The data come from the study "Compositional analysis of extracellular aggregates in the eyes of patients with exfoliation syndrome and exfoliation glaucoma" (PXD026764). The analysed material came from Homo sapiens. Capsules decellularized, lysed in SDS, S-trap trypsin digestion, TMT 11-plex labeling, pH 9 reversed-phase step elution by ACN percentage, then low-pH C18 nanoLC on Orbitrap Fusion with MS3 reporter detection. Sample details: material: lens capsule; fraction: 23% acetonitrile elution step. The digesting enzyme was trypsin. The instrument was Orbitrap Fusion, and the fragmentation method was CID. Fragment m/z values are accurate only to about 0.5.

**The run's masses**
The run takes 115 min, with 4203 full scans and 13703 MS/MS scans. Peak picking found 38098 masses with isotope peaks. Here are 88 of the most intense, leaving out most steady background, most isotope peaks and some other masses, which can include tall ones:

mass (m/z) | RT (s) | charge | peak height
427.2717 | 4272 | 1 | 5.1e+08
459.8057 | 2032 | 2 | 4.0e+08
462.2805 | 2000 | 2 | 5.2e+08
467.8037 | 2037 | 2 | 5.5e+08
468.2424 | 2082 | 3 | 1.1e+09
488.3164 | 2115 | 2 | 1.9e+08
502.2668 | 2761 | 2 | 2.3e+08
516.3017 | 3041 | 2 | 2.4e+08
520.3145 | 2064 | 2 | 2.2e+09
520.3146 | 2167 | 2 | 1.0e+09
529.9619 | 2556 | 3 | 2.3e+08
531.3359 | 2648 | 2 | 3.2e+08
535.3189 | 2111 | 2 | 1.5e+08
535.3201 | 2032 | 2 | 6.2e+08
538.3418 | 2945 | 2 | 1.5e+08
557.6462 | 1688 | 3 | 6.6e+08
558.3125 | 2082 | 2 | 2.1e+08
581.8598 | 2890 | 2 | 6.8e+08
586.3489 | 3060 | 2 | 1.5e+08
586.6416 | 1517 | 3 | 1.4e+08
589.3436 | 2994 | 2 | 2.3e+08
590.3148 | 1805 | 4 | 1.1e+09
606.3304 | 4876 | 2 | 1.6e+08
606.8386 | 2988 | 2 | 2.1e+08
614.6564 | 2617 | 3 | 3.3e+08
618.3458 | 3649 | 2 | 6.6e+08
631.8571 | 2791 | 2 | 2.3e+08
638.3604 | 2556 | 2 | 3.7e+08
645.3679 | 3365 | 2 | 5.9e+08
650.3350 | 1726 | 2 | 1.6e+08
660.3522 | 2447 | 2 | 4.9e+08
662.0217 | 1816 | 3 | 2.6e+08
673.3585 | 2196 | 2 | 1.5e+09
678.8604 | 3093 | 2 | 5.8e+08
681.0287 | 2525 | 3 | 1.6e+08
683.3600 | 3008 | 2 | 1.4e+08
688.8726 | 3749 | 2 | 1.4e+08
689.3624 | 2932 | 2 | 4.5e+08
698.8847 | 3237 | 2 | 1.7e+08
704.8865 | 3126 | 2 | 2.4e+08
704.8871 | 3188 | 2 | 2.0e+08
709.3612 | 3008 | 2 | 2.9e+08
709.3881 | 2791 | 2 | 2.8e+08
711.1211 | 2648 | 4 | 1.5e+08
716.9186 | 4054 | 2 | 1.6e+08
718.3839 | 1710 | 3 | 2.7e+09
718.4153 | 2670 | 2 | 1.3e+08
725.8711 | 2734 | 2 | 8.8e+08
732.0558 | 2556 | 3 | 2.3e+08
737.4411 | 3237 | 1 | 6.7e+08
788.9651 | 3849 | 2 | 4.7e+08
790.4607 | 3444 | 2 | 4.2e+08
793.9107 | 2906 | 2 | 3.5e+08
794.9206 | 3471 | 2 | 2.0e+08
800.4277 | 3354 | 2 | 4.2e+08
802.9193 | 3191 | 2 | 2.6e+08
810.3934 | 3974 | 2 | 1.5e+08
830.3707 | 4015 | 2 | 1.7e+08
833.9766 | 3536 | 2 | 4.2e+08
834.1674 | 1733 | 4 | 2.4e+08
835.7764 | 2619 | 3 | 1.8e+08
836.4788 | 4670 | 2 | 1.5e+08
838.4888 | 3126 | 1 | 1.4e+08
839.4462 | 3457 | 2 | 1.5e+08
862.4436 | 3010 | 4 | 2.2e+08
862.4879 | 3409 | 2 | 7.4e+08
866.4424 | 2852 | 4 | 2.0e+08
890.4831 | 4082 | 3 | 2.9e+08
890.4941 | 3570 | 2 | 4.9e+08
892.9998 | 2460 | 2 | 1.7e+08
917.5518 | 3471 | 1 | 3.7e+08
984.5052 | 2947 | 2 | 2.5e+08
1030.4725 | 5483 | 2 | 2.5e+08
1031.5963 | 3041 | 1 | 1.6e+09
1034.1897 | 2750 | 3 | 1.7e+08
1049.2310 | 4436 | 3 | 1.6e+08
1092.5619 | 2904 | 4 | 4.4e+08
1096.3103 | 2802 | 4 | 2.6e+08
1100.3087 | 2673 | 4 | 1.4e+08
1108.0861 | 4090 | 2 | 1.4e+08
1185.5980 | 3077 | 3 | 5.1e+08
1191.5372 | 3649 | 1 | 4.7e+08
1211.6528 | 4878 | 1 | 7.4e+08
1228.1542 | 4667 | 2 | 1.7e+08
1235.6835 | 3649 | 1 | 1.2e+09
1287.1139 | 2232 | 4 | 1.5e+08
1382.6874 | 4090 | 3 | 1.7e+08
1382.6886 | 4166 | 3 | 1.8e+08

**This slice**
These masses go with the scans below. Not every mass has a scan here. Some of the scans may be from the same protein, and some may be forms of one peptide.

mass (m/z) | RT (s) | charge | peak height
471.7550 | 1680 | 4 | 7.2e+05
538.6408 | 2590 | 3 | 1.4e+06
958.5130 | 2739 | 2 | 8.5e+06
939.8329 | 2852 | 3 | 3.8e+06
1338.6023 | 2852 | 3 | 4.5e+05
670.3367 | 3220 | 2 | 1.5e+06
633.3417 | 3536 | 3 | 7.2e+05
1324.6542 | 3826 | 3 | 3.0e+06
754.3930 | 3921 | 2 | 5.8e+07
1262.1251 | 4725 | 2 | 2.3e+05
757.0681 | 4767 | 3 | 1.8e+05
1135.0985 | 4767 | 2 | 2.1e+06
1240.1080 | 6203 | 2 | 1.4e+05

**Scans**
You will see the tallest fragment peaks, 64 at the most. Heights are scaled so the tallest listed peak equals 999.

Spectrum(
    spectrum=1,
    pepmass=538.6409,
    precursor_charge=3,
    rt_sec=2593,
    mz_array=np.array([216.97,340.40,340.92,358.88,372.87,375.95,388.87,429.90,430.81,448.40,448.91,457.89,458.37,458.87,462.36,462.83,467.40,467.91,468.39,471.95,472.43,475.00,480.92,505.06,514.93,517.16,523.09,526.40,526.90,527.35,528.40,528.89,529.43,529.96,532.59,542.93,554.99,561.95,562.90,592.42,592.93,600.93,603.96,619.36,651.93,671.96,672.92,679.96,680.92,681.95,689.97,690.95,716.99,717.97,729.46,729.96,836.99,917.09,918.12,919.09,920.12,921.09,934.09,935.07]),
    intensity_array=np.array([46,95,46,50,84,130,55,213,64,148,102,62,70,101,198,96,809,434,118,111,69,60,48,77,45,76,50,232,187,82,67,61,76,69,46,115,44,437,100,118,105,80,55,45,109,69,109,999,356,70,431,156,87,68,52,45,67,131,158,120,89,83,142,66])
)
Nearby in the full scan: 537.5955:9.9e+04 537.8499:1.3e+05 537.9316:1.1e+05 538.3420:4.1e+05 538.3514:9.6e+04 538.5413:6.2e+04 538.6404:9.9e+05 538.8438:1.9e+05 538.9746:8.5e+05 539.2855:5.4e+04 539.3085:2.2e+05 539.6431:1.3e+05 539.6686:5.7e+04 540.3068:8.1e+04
Interpreted peaks: 375.95 -> y1+, 505.06 -> y2+, 561.95 -> y3+, 689.97 -> y4+, 934.09 -> y6+, 467.40 -> y6++, 592.42 -> y8++, 429.90 -> b2+, 542.93 -> b3+, 679.96 -> b4+, 340.40 -> b4++, 388.87 -> b5++, 462.36 -> b6++, 526.40 -> b7++, 554.99 -> b8++, 358.88 -> y1-NH3+, 671.96 -> y4-H2O+, 514.93 -> a3+, 430.81 -> b2+ iso1, 562.90 -> y3+ iso1, 680.92 -> b4+ iso1, 690.95 -> y4+ iso1, 935.07 -> y6+ iso1
Shortlist:
  (tmt)-AEIHPFQGEK(tmt) (98%)

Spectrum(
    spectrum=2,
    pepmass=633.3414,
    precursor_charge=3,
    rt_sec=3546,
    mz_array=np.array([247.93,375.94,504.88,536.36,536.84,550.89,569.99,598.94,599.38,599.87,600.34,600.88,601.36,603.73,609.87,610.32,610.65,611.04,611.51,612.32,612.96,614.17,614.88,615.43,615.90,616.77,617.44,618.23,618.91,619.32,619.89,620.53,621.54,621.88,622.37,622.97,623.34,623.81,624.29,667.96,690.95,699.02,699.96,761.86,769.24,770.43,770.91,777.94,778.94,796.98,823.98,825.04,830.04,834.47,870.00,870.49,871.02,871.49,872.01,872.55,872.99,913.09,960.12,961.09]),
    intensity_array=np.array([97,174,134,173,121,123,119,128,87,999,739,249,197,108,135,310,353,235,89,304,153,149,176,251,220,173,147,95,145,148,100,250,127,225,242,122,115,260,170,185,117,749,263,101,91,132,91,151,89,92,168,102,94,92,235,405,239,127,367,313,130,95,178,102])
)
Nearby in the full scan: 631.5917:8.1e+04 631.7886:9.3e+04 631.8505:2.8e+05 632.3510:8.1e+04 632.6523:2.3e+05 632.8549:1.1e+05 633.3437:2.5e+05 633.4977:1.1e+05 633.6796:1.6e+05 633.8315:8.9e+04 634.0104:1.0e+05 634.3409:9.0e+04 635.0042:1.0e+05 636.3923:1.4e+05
Interpreted peaks: 375.94 -> y1+, 504.88 -> y2+, 667.96 -> y3+, 796.98 -> y4+, 599.87 -> y7++, 569.99 -> b3+, 699.02 -> b4+, 830.04 -> b5+, 615.43 -> b8++, 761.86 -> b10++, 699.96 -> b4+ iso1
Shortlist:
  (tmt)-ILNEMRDQ(deam)YEK(tmt) (90%)

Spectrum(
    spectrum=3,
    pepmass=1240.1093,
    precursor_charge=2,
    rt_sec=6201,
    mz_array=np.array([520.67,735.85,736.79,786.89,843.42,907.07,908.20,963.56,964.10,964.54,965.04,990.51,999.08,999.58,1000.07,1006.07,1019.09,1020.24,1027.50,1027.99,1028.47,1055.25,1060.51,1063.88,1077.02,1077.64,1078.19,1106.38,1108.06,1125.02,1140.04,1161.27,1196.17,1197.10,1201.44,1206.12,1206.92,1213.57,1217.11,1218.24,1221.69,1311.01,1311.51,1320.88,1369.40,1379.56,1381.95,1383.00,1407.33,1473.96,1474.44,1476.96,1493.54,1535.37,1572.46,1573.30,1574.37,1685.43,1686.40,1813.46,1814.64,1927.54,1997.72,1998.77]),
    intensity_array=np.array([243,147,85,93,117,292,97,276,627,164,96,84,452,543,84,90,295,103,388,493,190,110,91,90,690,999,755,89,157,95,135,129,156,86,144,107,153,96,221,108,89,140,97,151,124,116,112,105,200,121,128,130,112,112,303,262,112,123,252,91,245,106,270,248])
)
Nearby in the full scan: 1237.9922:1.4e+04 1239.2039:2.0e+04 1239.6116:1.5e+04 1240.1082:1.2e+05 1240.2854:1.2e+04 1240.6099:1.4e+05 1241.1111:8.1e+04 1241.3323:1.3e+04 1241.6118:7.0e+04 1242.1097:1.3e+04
Interpreted peaks: 907.07 -> y9+, 1006.07 -> y10+, 1196.17 -> b8+, 1572.46 -> b11+, 1685.43 -> b12+, 1813.46 -> b13+, 1997.72 -> b15+, 908.20 -> y9+ iso1, 1197.10 -> b8+ iso1, 1573.30 -> b11+ iso1, 1998.77 -> b15+ iso1
Shortlist:
  (tmt)-YETLEEDSNYVLQLAGVGSY (90%)

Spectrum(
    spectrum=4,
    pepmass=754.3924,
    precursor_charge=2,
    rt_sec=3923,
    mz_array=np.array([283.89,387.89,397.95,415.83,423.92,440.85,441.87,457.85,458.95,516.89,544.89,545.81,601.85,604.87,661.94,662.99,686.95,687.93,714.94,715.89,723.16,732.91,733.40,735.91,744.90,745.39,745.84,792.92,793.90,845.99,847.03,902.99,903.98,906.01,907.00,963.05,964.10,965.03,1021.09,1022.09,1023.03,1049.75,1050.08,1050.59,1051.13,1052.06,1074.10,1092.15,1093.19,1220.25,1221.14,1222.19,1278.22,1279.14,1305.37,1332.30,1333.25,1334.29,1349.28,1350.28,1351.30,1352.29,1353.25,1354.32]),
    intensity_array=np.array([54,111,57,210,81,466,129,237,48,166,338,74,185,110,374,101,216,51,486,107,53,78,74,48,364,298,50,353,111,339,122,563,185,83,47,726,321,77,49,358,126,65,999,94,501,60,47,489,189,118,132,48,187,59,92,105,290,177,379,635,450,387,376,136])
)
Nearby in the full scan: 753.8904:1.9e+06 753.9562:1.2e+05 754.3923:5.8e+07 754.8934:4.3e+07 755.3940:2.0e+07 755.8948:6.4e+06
Interpreted peaks: 457.85 -> y4+, 604.87 -> y5+, 661.94 -> y6+, 792.92 -> y7+, 906.01 -> y8+, 963.05 -> y9+, 1092.15 -> y10+, 1221.14 -> y11+, 415.83 -> b2+, 544.89 -> b3+, 601.85 -> b4+, 714.94 -> b5+, 845.99 -> b6+, 902.99 -> b7+, 1050.08 -> b8+, 1220.25 -> b10+, 1333.25 -> b11+, 440.85 -> y4-NH3+, 1074.10 -> y10-H2O+, 397.95 -> b2-H2O+, 387.89 -> a2+, 516.89 -> a3+, 686.95 -> a5+, 744.90 -> precursor-H2O++, 441.87 -> y4-NH3+ iso1, 458.95 -> y4+ iso1, 545.81 -> b3+ iso1, 662.99 -> y6+ iso1, 715.89 -> b5+ iso1, 793.90 -> y7+ iso1, 847.03 -> b6+ iso1, 903.98 -> b7+ iso1, 907.00 -> y8+ iso1, 964.10 -> y9+ iso1, 1093.19 -> y10+ iso1, 1222.19 -> y11+ iso1, 1334.29 -> b11+ iso1
Shortlist:
  (tmt)-GEEGIMGFP(ox)GLR (95%)

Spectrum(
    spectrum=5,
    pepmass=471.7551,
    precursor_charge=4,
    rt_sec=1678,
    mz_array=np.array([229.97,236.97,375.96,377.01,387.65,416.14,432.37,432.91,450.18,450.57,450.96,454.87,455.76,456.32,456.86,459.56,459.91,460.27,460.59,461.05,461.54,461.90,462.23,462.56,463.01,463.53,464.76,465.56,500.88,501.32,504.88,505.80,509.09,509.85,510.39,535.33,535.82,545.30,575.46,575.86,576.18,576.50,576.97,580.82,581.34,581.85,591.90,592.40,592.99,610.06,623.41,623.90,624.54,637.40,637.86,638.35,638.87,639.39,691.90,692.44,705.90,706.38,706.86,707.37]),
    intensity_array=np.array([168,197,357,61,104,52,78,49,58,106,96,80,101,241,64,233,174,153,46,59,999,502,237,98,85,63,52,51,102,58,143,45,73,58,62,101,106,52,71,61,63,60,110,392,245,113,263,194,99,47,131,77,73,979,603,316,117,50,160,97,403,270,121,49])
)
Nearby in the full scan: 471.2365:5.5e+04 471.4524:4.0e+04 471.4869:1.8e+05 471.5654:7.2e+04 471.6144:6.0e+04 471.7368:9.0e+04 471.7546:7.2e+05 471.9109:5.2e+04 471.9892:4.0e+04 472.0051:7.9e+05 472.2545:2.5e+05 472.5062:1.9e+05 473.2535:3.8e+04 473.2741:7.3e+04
Interpreted peaks: 575.46 -> y7++, 432.91 -> b5++, 501.32 -> b6++, 581.34 -> b7++, 637.86 -> b8++, 456.32 -> y2-NH3+, 592.40 -> y3-H2O+, 706.38 -> b9++ or y4-NH3+
Shortlist:
  (tmt)-YRGQ(deam)EHC(cam)LHPK(tmt) (75%)
  (tmt)-YRGQEHC(cam)LHPK(tmt) isolated at M+1 (5%)
  (tmt)-YR(cit)GQEHC(cam)LHPK(tmt) (5%)
  something else (15%)

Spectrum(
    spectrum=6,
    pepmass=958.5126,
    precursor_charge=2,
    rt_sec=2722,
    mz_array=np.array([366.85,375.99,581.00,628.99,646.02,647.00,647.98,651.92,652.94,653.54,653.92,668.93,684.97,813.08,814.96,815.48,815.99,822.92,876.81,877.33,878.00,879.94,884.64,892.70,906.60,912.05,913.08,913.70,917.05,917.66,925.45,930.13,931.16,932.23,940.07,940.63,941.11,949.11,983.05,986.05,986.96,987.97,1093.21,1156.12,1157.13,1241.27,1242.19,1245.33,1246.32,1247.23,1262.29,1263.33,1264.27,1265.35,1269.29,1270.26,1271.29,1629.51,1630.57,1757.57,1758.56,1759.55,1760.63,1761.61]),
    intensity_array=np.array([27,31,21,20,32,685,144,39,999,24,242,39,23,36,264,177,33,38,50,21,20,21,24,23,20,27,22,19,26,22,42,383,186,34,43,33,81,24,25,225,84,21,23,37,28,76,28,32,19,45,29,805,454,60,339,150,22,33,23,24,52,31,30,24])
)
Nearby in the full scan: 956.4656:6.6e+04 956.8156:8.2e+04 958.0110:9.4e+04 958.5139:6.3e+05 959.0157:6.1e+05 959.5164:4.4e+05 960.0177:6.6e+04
Interpreted peaks: 375.99 -> y1+, 647.00 -> y4+, 930.13 -> y7+, 1093.21 -> y8+, 1263.33 -> y10+, 1629.51 -> y14+, 814.96 -> y14++, 652.94 -> b5+, 822.92 -> b7+, 986.05 -> b8+, 1156.12 -> b10+, 1269.29 -> b11+, 628.99 -> y4-H2O+, 912.05 -> y7-H2O+, 1245.33 -> y10-H2O+, 1241.27 -> a11+, 949.11 -> precursor-H2O++, 647.98 -> y4+ iso1, 931.16 -> y7+ iso1, 986.96 -> b8+ iso1, 1157.13 -> b10+ iso1, 1264.27 -> y10+ iso1, 1270.26 -> b11+ iso1, 1630.57 -> y14+ iso1
Shortlist:
  (tmt)-GPPGDP(ox)GYP(ox)GIP(ox)GTK(tmt) (45%)
  something else (55%)

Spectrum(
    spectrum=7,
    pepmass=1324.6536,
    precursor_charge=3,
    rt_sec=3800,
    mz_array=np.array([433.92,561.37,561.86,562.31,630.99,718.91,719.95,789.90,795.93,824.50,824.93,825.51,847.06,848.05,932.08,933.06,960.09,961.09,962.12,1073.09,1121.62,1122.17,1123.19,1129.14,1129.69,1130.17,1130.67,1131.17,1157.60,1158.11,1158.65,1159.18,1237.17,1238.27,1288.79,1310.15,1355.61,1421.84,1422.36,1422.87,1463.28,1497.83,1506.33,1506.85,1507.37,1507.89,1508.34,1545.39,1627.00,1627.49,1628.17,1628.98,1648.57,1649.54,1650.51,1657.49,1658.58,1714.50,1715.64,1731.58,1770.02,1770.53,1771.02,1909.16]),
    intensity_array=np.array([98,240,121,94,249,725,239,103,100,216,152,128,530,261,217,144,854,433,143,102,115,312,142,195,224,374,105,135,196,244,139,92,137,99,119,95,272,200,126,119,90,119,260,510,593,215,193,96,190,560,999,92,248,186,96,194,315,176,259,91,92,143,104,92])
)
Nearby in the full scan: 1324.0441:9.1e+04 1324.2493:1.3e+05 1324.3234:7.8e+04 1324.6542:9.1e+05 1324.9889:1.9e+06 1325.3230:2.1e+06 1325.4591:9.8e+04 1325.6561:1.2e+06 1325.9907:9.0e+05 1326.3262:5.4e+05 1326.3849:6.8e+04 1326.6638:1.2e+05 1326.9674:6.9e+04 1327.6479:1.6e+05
Interpreted peaks: 630.99 -> y3+, 1122.17 -> y7+, 561.37 -> y7++, 1237.17 -> y8+, 1648.57 -> y12+, 824.50 -> y12++, 1129.69 -> y19++, 1158.11 -> y20++, 1421.84 -> y25++, 1506.85 -> y27++, 1627.49 -> y30++, 1770.02 -> y33++, 433.92 -> b2+, 718.91 -> b5+, 789.90 -> b6+, 960.09 -> b8+, 1073.09 -> b9+, 1130.17 -> b10+, 1657.49 -> b15+, 1714.50 -> b16+, 1731.58 -> y13-H2O+, 932.08 -> a8+, 847.06 -> y5+ or b7+, 719.95 -> b5+ iso1, 961.09 -> b8+ iso1, 1123.19 -> y7+ iso1, 1238.27 -> y8+ iso1, 1649.54 -> y12+ iso1
Shortlist:
  (tmt)-GFP(ox)GDAGLP(ox)GPP(ox)GFLGP(ox)P(ox)GPAGTP(ox)GQIDC(cam)DTDVK(tmt)R (15%)
  (tmt)-GFP(ox)GDAGLP(ox)GPP(ox)GFLGPP(ox)GP(ox)AGTP(ox)GQIDC(cam)DTDVK(tmt)R (15%)
  something else (70%)

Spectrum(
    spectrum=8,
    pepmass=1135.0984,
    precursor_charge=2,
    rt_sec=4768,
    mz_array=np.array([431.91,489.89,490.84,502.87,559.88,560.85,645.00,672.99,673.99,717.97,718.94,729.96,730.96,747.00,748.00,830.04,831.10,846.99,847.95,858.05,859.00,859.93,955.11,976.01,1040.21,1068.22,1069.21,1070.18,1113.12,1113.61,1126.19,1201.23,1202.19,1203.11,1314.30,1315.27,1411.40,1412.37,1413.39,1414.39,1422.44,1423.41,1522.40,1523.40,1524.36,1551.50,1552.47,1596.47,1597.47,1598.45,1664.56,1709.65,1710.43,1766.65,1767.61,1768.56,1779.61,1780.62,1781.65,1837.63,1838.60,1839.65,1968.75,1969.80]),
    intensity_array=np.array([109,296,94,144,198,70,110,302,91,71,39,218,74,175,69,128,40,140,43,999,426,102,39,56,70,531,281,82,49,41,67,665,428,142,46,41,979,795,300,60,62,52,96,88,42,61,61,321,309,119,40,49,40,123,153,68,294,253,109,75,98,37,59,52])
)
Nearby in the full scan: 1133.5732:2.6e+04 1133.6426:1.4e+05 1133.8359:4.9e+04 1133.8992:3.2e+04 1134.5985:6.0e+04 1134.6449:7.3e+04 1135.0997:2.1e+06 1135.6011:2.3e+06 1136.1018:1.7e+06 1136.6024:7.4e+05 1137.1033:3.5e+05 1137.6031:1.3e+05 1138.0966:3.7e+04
Interpreted peaks: 489.89 -> y4+, 717.97 -> y6+, 846.99 -> y7+, 976.01 -> y8+, 1201.23 -> y10+, 1314.30 -> y11+, 1411.40 -> y12+, 1596.47 -> y14+, 1709.65 -> y15+, 1766.65 -> y16+, 1837.63 -> y17+, 1968.75 -> y18+, 431.91 -> b2+, 502.87 -> b3+, 559.88 -> b4+, 672.99 -> b5+, 729.96 -> b6+, 858.05 -> b7+, 955.11 -> b8+, 1068.22 -> b9+, 1422.44 -> b12+, 1551.50 -> b13+, 1664.56 -> b14+, 1779.61 -> b15+, 1522.40 -> y13-NH3+, 645.00 -> a5+, 1040.21 -> a9+, 830.04 -> y7-NH3+ or a7+, 490.84 -> y4+ iso1, 560.85 -> b4+ iso1, 673.99 -> b5+ iso1, 718.94 -> y6+ iso1, 730.96 -> b6+ iso1, 847.95 -> y7+ iso1, 859.00 -> b7+ iso1, 1069.21 -> b9+ iso1, 1202.19 -> y10+ iso1, 1315.27 -> y11+ iso1, 1412.37 -> y12+ iso1, 1423.41 -> b12+ iso1, 1523.40 -> y13-NH3+ iso1, 1552.47 -> b13+ iso1, 1597.47 -> y14+ iso1, 1767.61 -> y16+ iso1, 1780.62 -> b15+ iso1, 1838.60 -> y17+ iso1, 1969.80 -> y18+ iso1
Shortlist:
  (tmt)-AMAGLGQPLPQEELDAMIR (99%)

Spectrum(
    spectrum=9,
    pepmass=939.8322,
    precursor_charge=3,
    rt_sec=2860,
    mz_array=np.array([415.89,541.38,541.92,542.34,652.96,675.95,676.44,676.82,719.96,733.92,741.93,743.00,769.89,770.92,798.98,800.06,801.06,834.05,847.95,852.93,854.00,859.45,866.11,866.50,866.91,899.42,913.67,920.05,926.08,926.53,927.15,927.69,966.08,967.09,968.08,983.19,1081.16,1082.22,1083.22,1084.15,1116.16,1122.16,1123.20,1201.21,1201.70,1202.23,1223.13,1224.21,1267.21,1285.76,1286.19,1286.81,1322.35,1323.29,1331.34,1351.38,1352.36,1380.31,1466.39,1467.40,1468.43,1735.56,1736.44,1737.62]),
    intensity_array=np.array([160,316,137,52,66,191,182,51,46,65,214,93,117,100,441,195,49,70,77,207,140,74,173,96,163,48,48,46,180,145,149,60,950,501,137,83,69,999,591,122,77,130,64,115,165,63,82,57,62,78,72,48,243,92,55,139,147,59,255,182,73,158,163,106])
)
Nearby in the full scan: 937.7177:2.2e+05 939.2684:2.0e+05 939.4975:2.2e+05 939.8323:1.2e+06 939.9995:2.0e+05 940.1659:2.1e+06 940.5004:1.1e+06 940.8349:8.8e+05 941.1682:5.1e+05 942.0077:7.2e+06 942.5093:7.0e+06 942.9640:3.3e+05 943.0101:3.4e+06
Interpreted peaks: nothing assigned
Shortlist: no confident match

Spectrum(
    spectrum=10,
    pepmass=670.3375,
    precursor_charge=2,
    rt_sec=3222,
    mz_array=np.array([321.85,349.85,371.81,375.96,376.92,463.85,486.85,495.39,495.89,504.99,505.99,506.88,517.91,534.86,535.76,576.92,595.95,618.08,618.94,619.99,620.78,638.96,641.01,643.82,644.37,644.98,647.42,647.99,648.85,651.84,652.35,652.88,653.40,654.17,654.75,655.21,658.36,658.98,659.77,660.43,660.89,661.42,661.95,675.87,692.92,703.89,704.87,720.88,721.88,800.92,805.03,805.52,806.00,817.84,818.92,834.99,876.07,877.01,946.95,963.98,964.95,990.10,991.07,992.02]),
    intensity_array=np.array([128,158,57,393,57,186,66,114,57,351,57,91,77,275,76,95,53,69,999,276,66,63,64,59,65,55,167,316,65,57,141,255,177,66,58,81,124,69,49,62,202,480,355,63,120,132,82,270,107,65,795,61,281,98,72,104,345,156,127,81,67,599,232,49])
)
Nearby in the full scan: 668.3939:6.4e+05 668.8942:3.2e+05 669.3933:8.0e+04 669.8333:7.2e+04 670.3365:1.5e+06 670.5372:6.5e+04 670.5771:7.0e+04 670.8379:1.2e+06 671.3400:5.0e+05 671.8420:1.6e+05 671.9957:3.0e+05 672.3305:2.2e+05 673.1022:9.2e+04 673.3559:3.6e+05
Interpreted peaks: 375.96 -> y1+, 504.99 -> y2+, 618.94 -> y3+, 805.03 -> y4+, 876.07 -> y5+, 990.10 -> y6+, 495.39 -> y6++, 576.92 -> y7++, 349.85 -> b2+, 463.85 -> b3+, 534.86 -> b4+, 720.88 -> b5+, 834.99 -> b6+, 963.98 -> b7+, 517.91 -> b4-NH3+, 703.89 -> b5-NH3+, 817.84 -> b6-NH3+, 946.95 -> b7-NH3+, 321.85 -> a2+, 660.89 -> precursor-H2O++, 661.95 -> precursor-NH3++, 376.92 -> y1+ iso1, 505.99 -> y2+ iso1, 535.76 -> b4+ iso1, 619.99 -> y3+ iso1, 721.88 -> b5+ iso1, 877.01 -> y5+ iso1, 991.07 -> y6+ iso1
Shortlist:
  WYNAWNEK(tmt) (98%)

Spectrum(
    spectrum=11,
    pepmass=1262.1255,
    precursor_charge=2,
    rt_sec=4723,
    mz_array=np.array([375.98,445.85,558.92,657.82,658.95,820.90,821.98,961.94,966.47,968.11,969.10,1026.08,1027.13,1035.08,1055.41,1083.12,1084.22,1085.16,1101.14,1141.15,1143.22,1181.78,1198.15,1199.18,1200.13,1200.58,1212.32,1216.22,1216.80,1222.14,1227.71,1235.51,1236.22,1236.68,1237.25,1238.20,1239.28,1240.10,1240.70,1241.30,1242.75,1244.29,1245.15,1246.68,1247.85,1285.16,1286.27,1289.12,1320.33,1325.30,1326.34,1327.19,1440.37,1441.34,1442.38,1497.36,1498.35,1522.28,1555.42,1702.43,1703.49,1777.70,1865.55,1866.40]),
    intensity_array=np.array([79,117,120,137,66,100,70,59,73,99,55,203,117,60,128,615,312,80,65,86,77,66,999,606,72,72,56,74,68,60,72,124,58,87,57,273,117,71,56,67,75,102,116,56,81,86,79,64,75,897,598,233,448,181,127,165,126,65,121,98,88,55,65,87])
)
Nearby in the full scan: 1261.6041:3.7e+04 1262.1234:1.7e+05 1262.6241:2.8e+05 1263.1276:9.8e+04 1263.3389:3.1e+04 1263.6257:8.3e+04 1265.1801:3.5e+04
Interpreted peaks: 375.98 -> y1+, 1026.08 -> y6+, 1141.15 -> y7+, 1238.20 -> y8+, 1325.30 -> y9+, 1440.37 -> y10+, 1555.42 -> y11+, 1702.43 -> y12+, 1865.55 -> y13+, 445.85 -> b2+, 558.92 -> b3+, 968.11 -> b6+, 1083.12 -> b7+, 1198.15 -> b8+, 1285.16 -> b9+, 1497.36 -> b11+, 969.10 -> b6+ iso1, 1027.13 -> y6+ iso1, 1084.22 -> b7+ iso1, 1199.18 -> b8+ iso1, 1239.28 -> y8+ iso1, 1286.27 -> b9+ iso1, 1326.34 -> y9+ iso1, 1441.34 -> y10+ iso1, 1498.35 -> b11+ iso1, 1703.49 -> y12+ iso1, 1866.40 -> y13+ iso1
Shortlist:
  (tmt)-TDLVYFDN(deam)SPDYC(cam)VLDK(tmt) (99%)

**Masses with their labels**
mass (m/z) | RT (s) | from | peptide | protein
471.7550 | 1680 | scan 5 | (tmt)-YRGQ(deam)EHC(cam)LHPK(tmt) (modification uncertain) | CXCL14
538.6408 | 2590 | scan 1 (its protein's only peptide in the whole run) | (tmt)-AEIHPFQGEK(tmt) | MGARP (rests on one peptide)
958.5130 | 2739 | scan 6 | (tmt)-GPPGDP(ox)GYP(ox)GIP(ox)GTK(tmt) (only a guess) | COL4A2, if the peptide is right
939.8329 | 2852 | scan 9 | not assigned | -
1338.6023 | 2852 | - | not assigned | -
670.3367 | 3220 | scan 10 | WYNAWNEK(tmt) | CXCL14
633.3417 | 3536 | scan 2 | (tmt)-ILNEMRDQ(deam)YEK(tmt) | KRT14 (or a close relative), a contaminant
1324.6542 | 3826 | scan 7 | (tmt)-GFP(ox)GDAGLP(ox)GPP(ox)GFLGP(ox)P(ox)GPAGTP(ox)GQIDC(cam)DTDVK(tmt)R (only a guess) | COL4A2, if the peptide is right
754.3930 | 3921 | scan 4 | (tmt)-GEEGIMGFP(ox)GLR | COL4A2
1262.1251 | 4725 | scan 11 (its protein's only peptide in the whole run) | (tmt)-TDLVYFDN(deam)SPDYC(cam)VLDK(tmt) | WNT2B (rests on one peptide)
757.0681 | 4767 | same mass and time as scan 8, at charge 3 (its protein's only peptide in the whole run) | (tmt)-AMAGLGQPLPQEELDAMIR | CALML5, a contaminant (rests on one peptide)
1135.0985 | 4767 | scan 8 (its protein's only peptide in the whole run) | (tmt)-AMAGLGQPLPQEELDAMIR | CALML5, a contaminant (rests on one peptide)
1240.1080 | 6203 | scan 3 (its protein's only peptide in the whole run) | (tmt)-YETLEEDSNYVLQLAGVGSY | CHST11 (rests on one peptide)

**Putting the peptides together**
- Scans 5 and 10: 2 peptides of C-X-C motif chemokine 14 (CXCL14, O95715). These scans cover residues 78-88 and 98-105 of its 111 residues.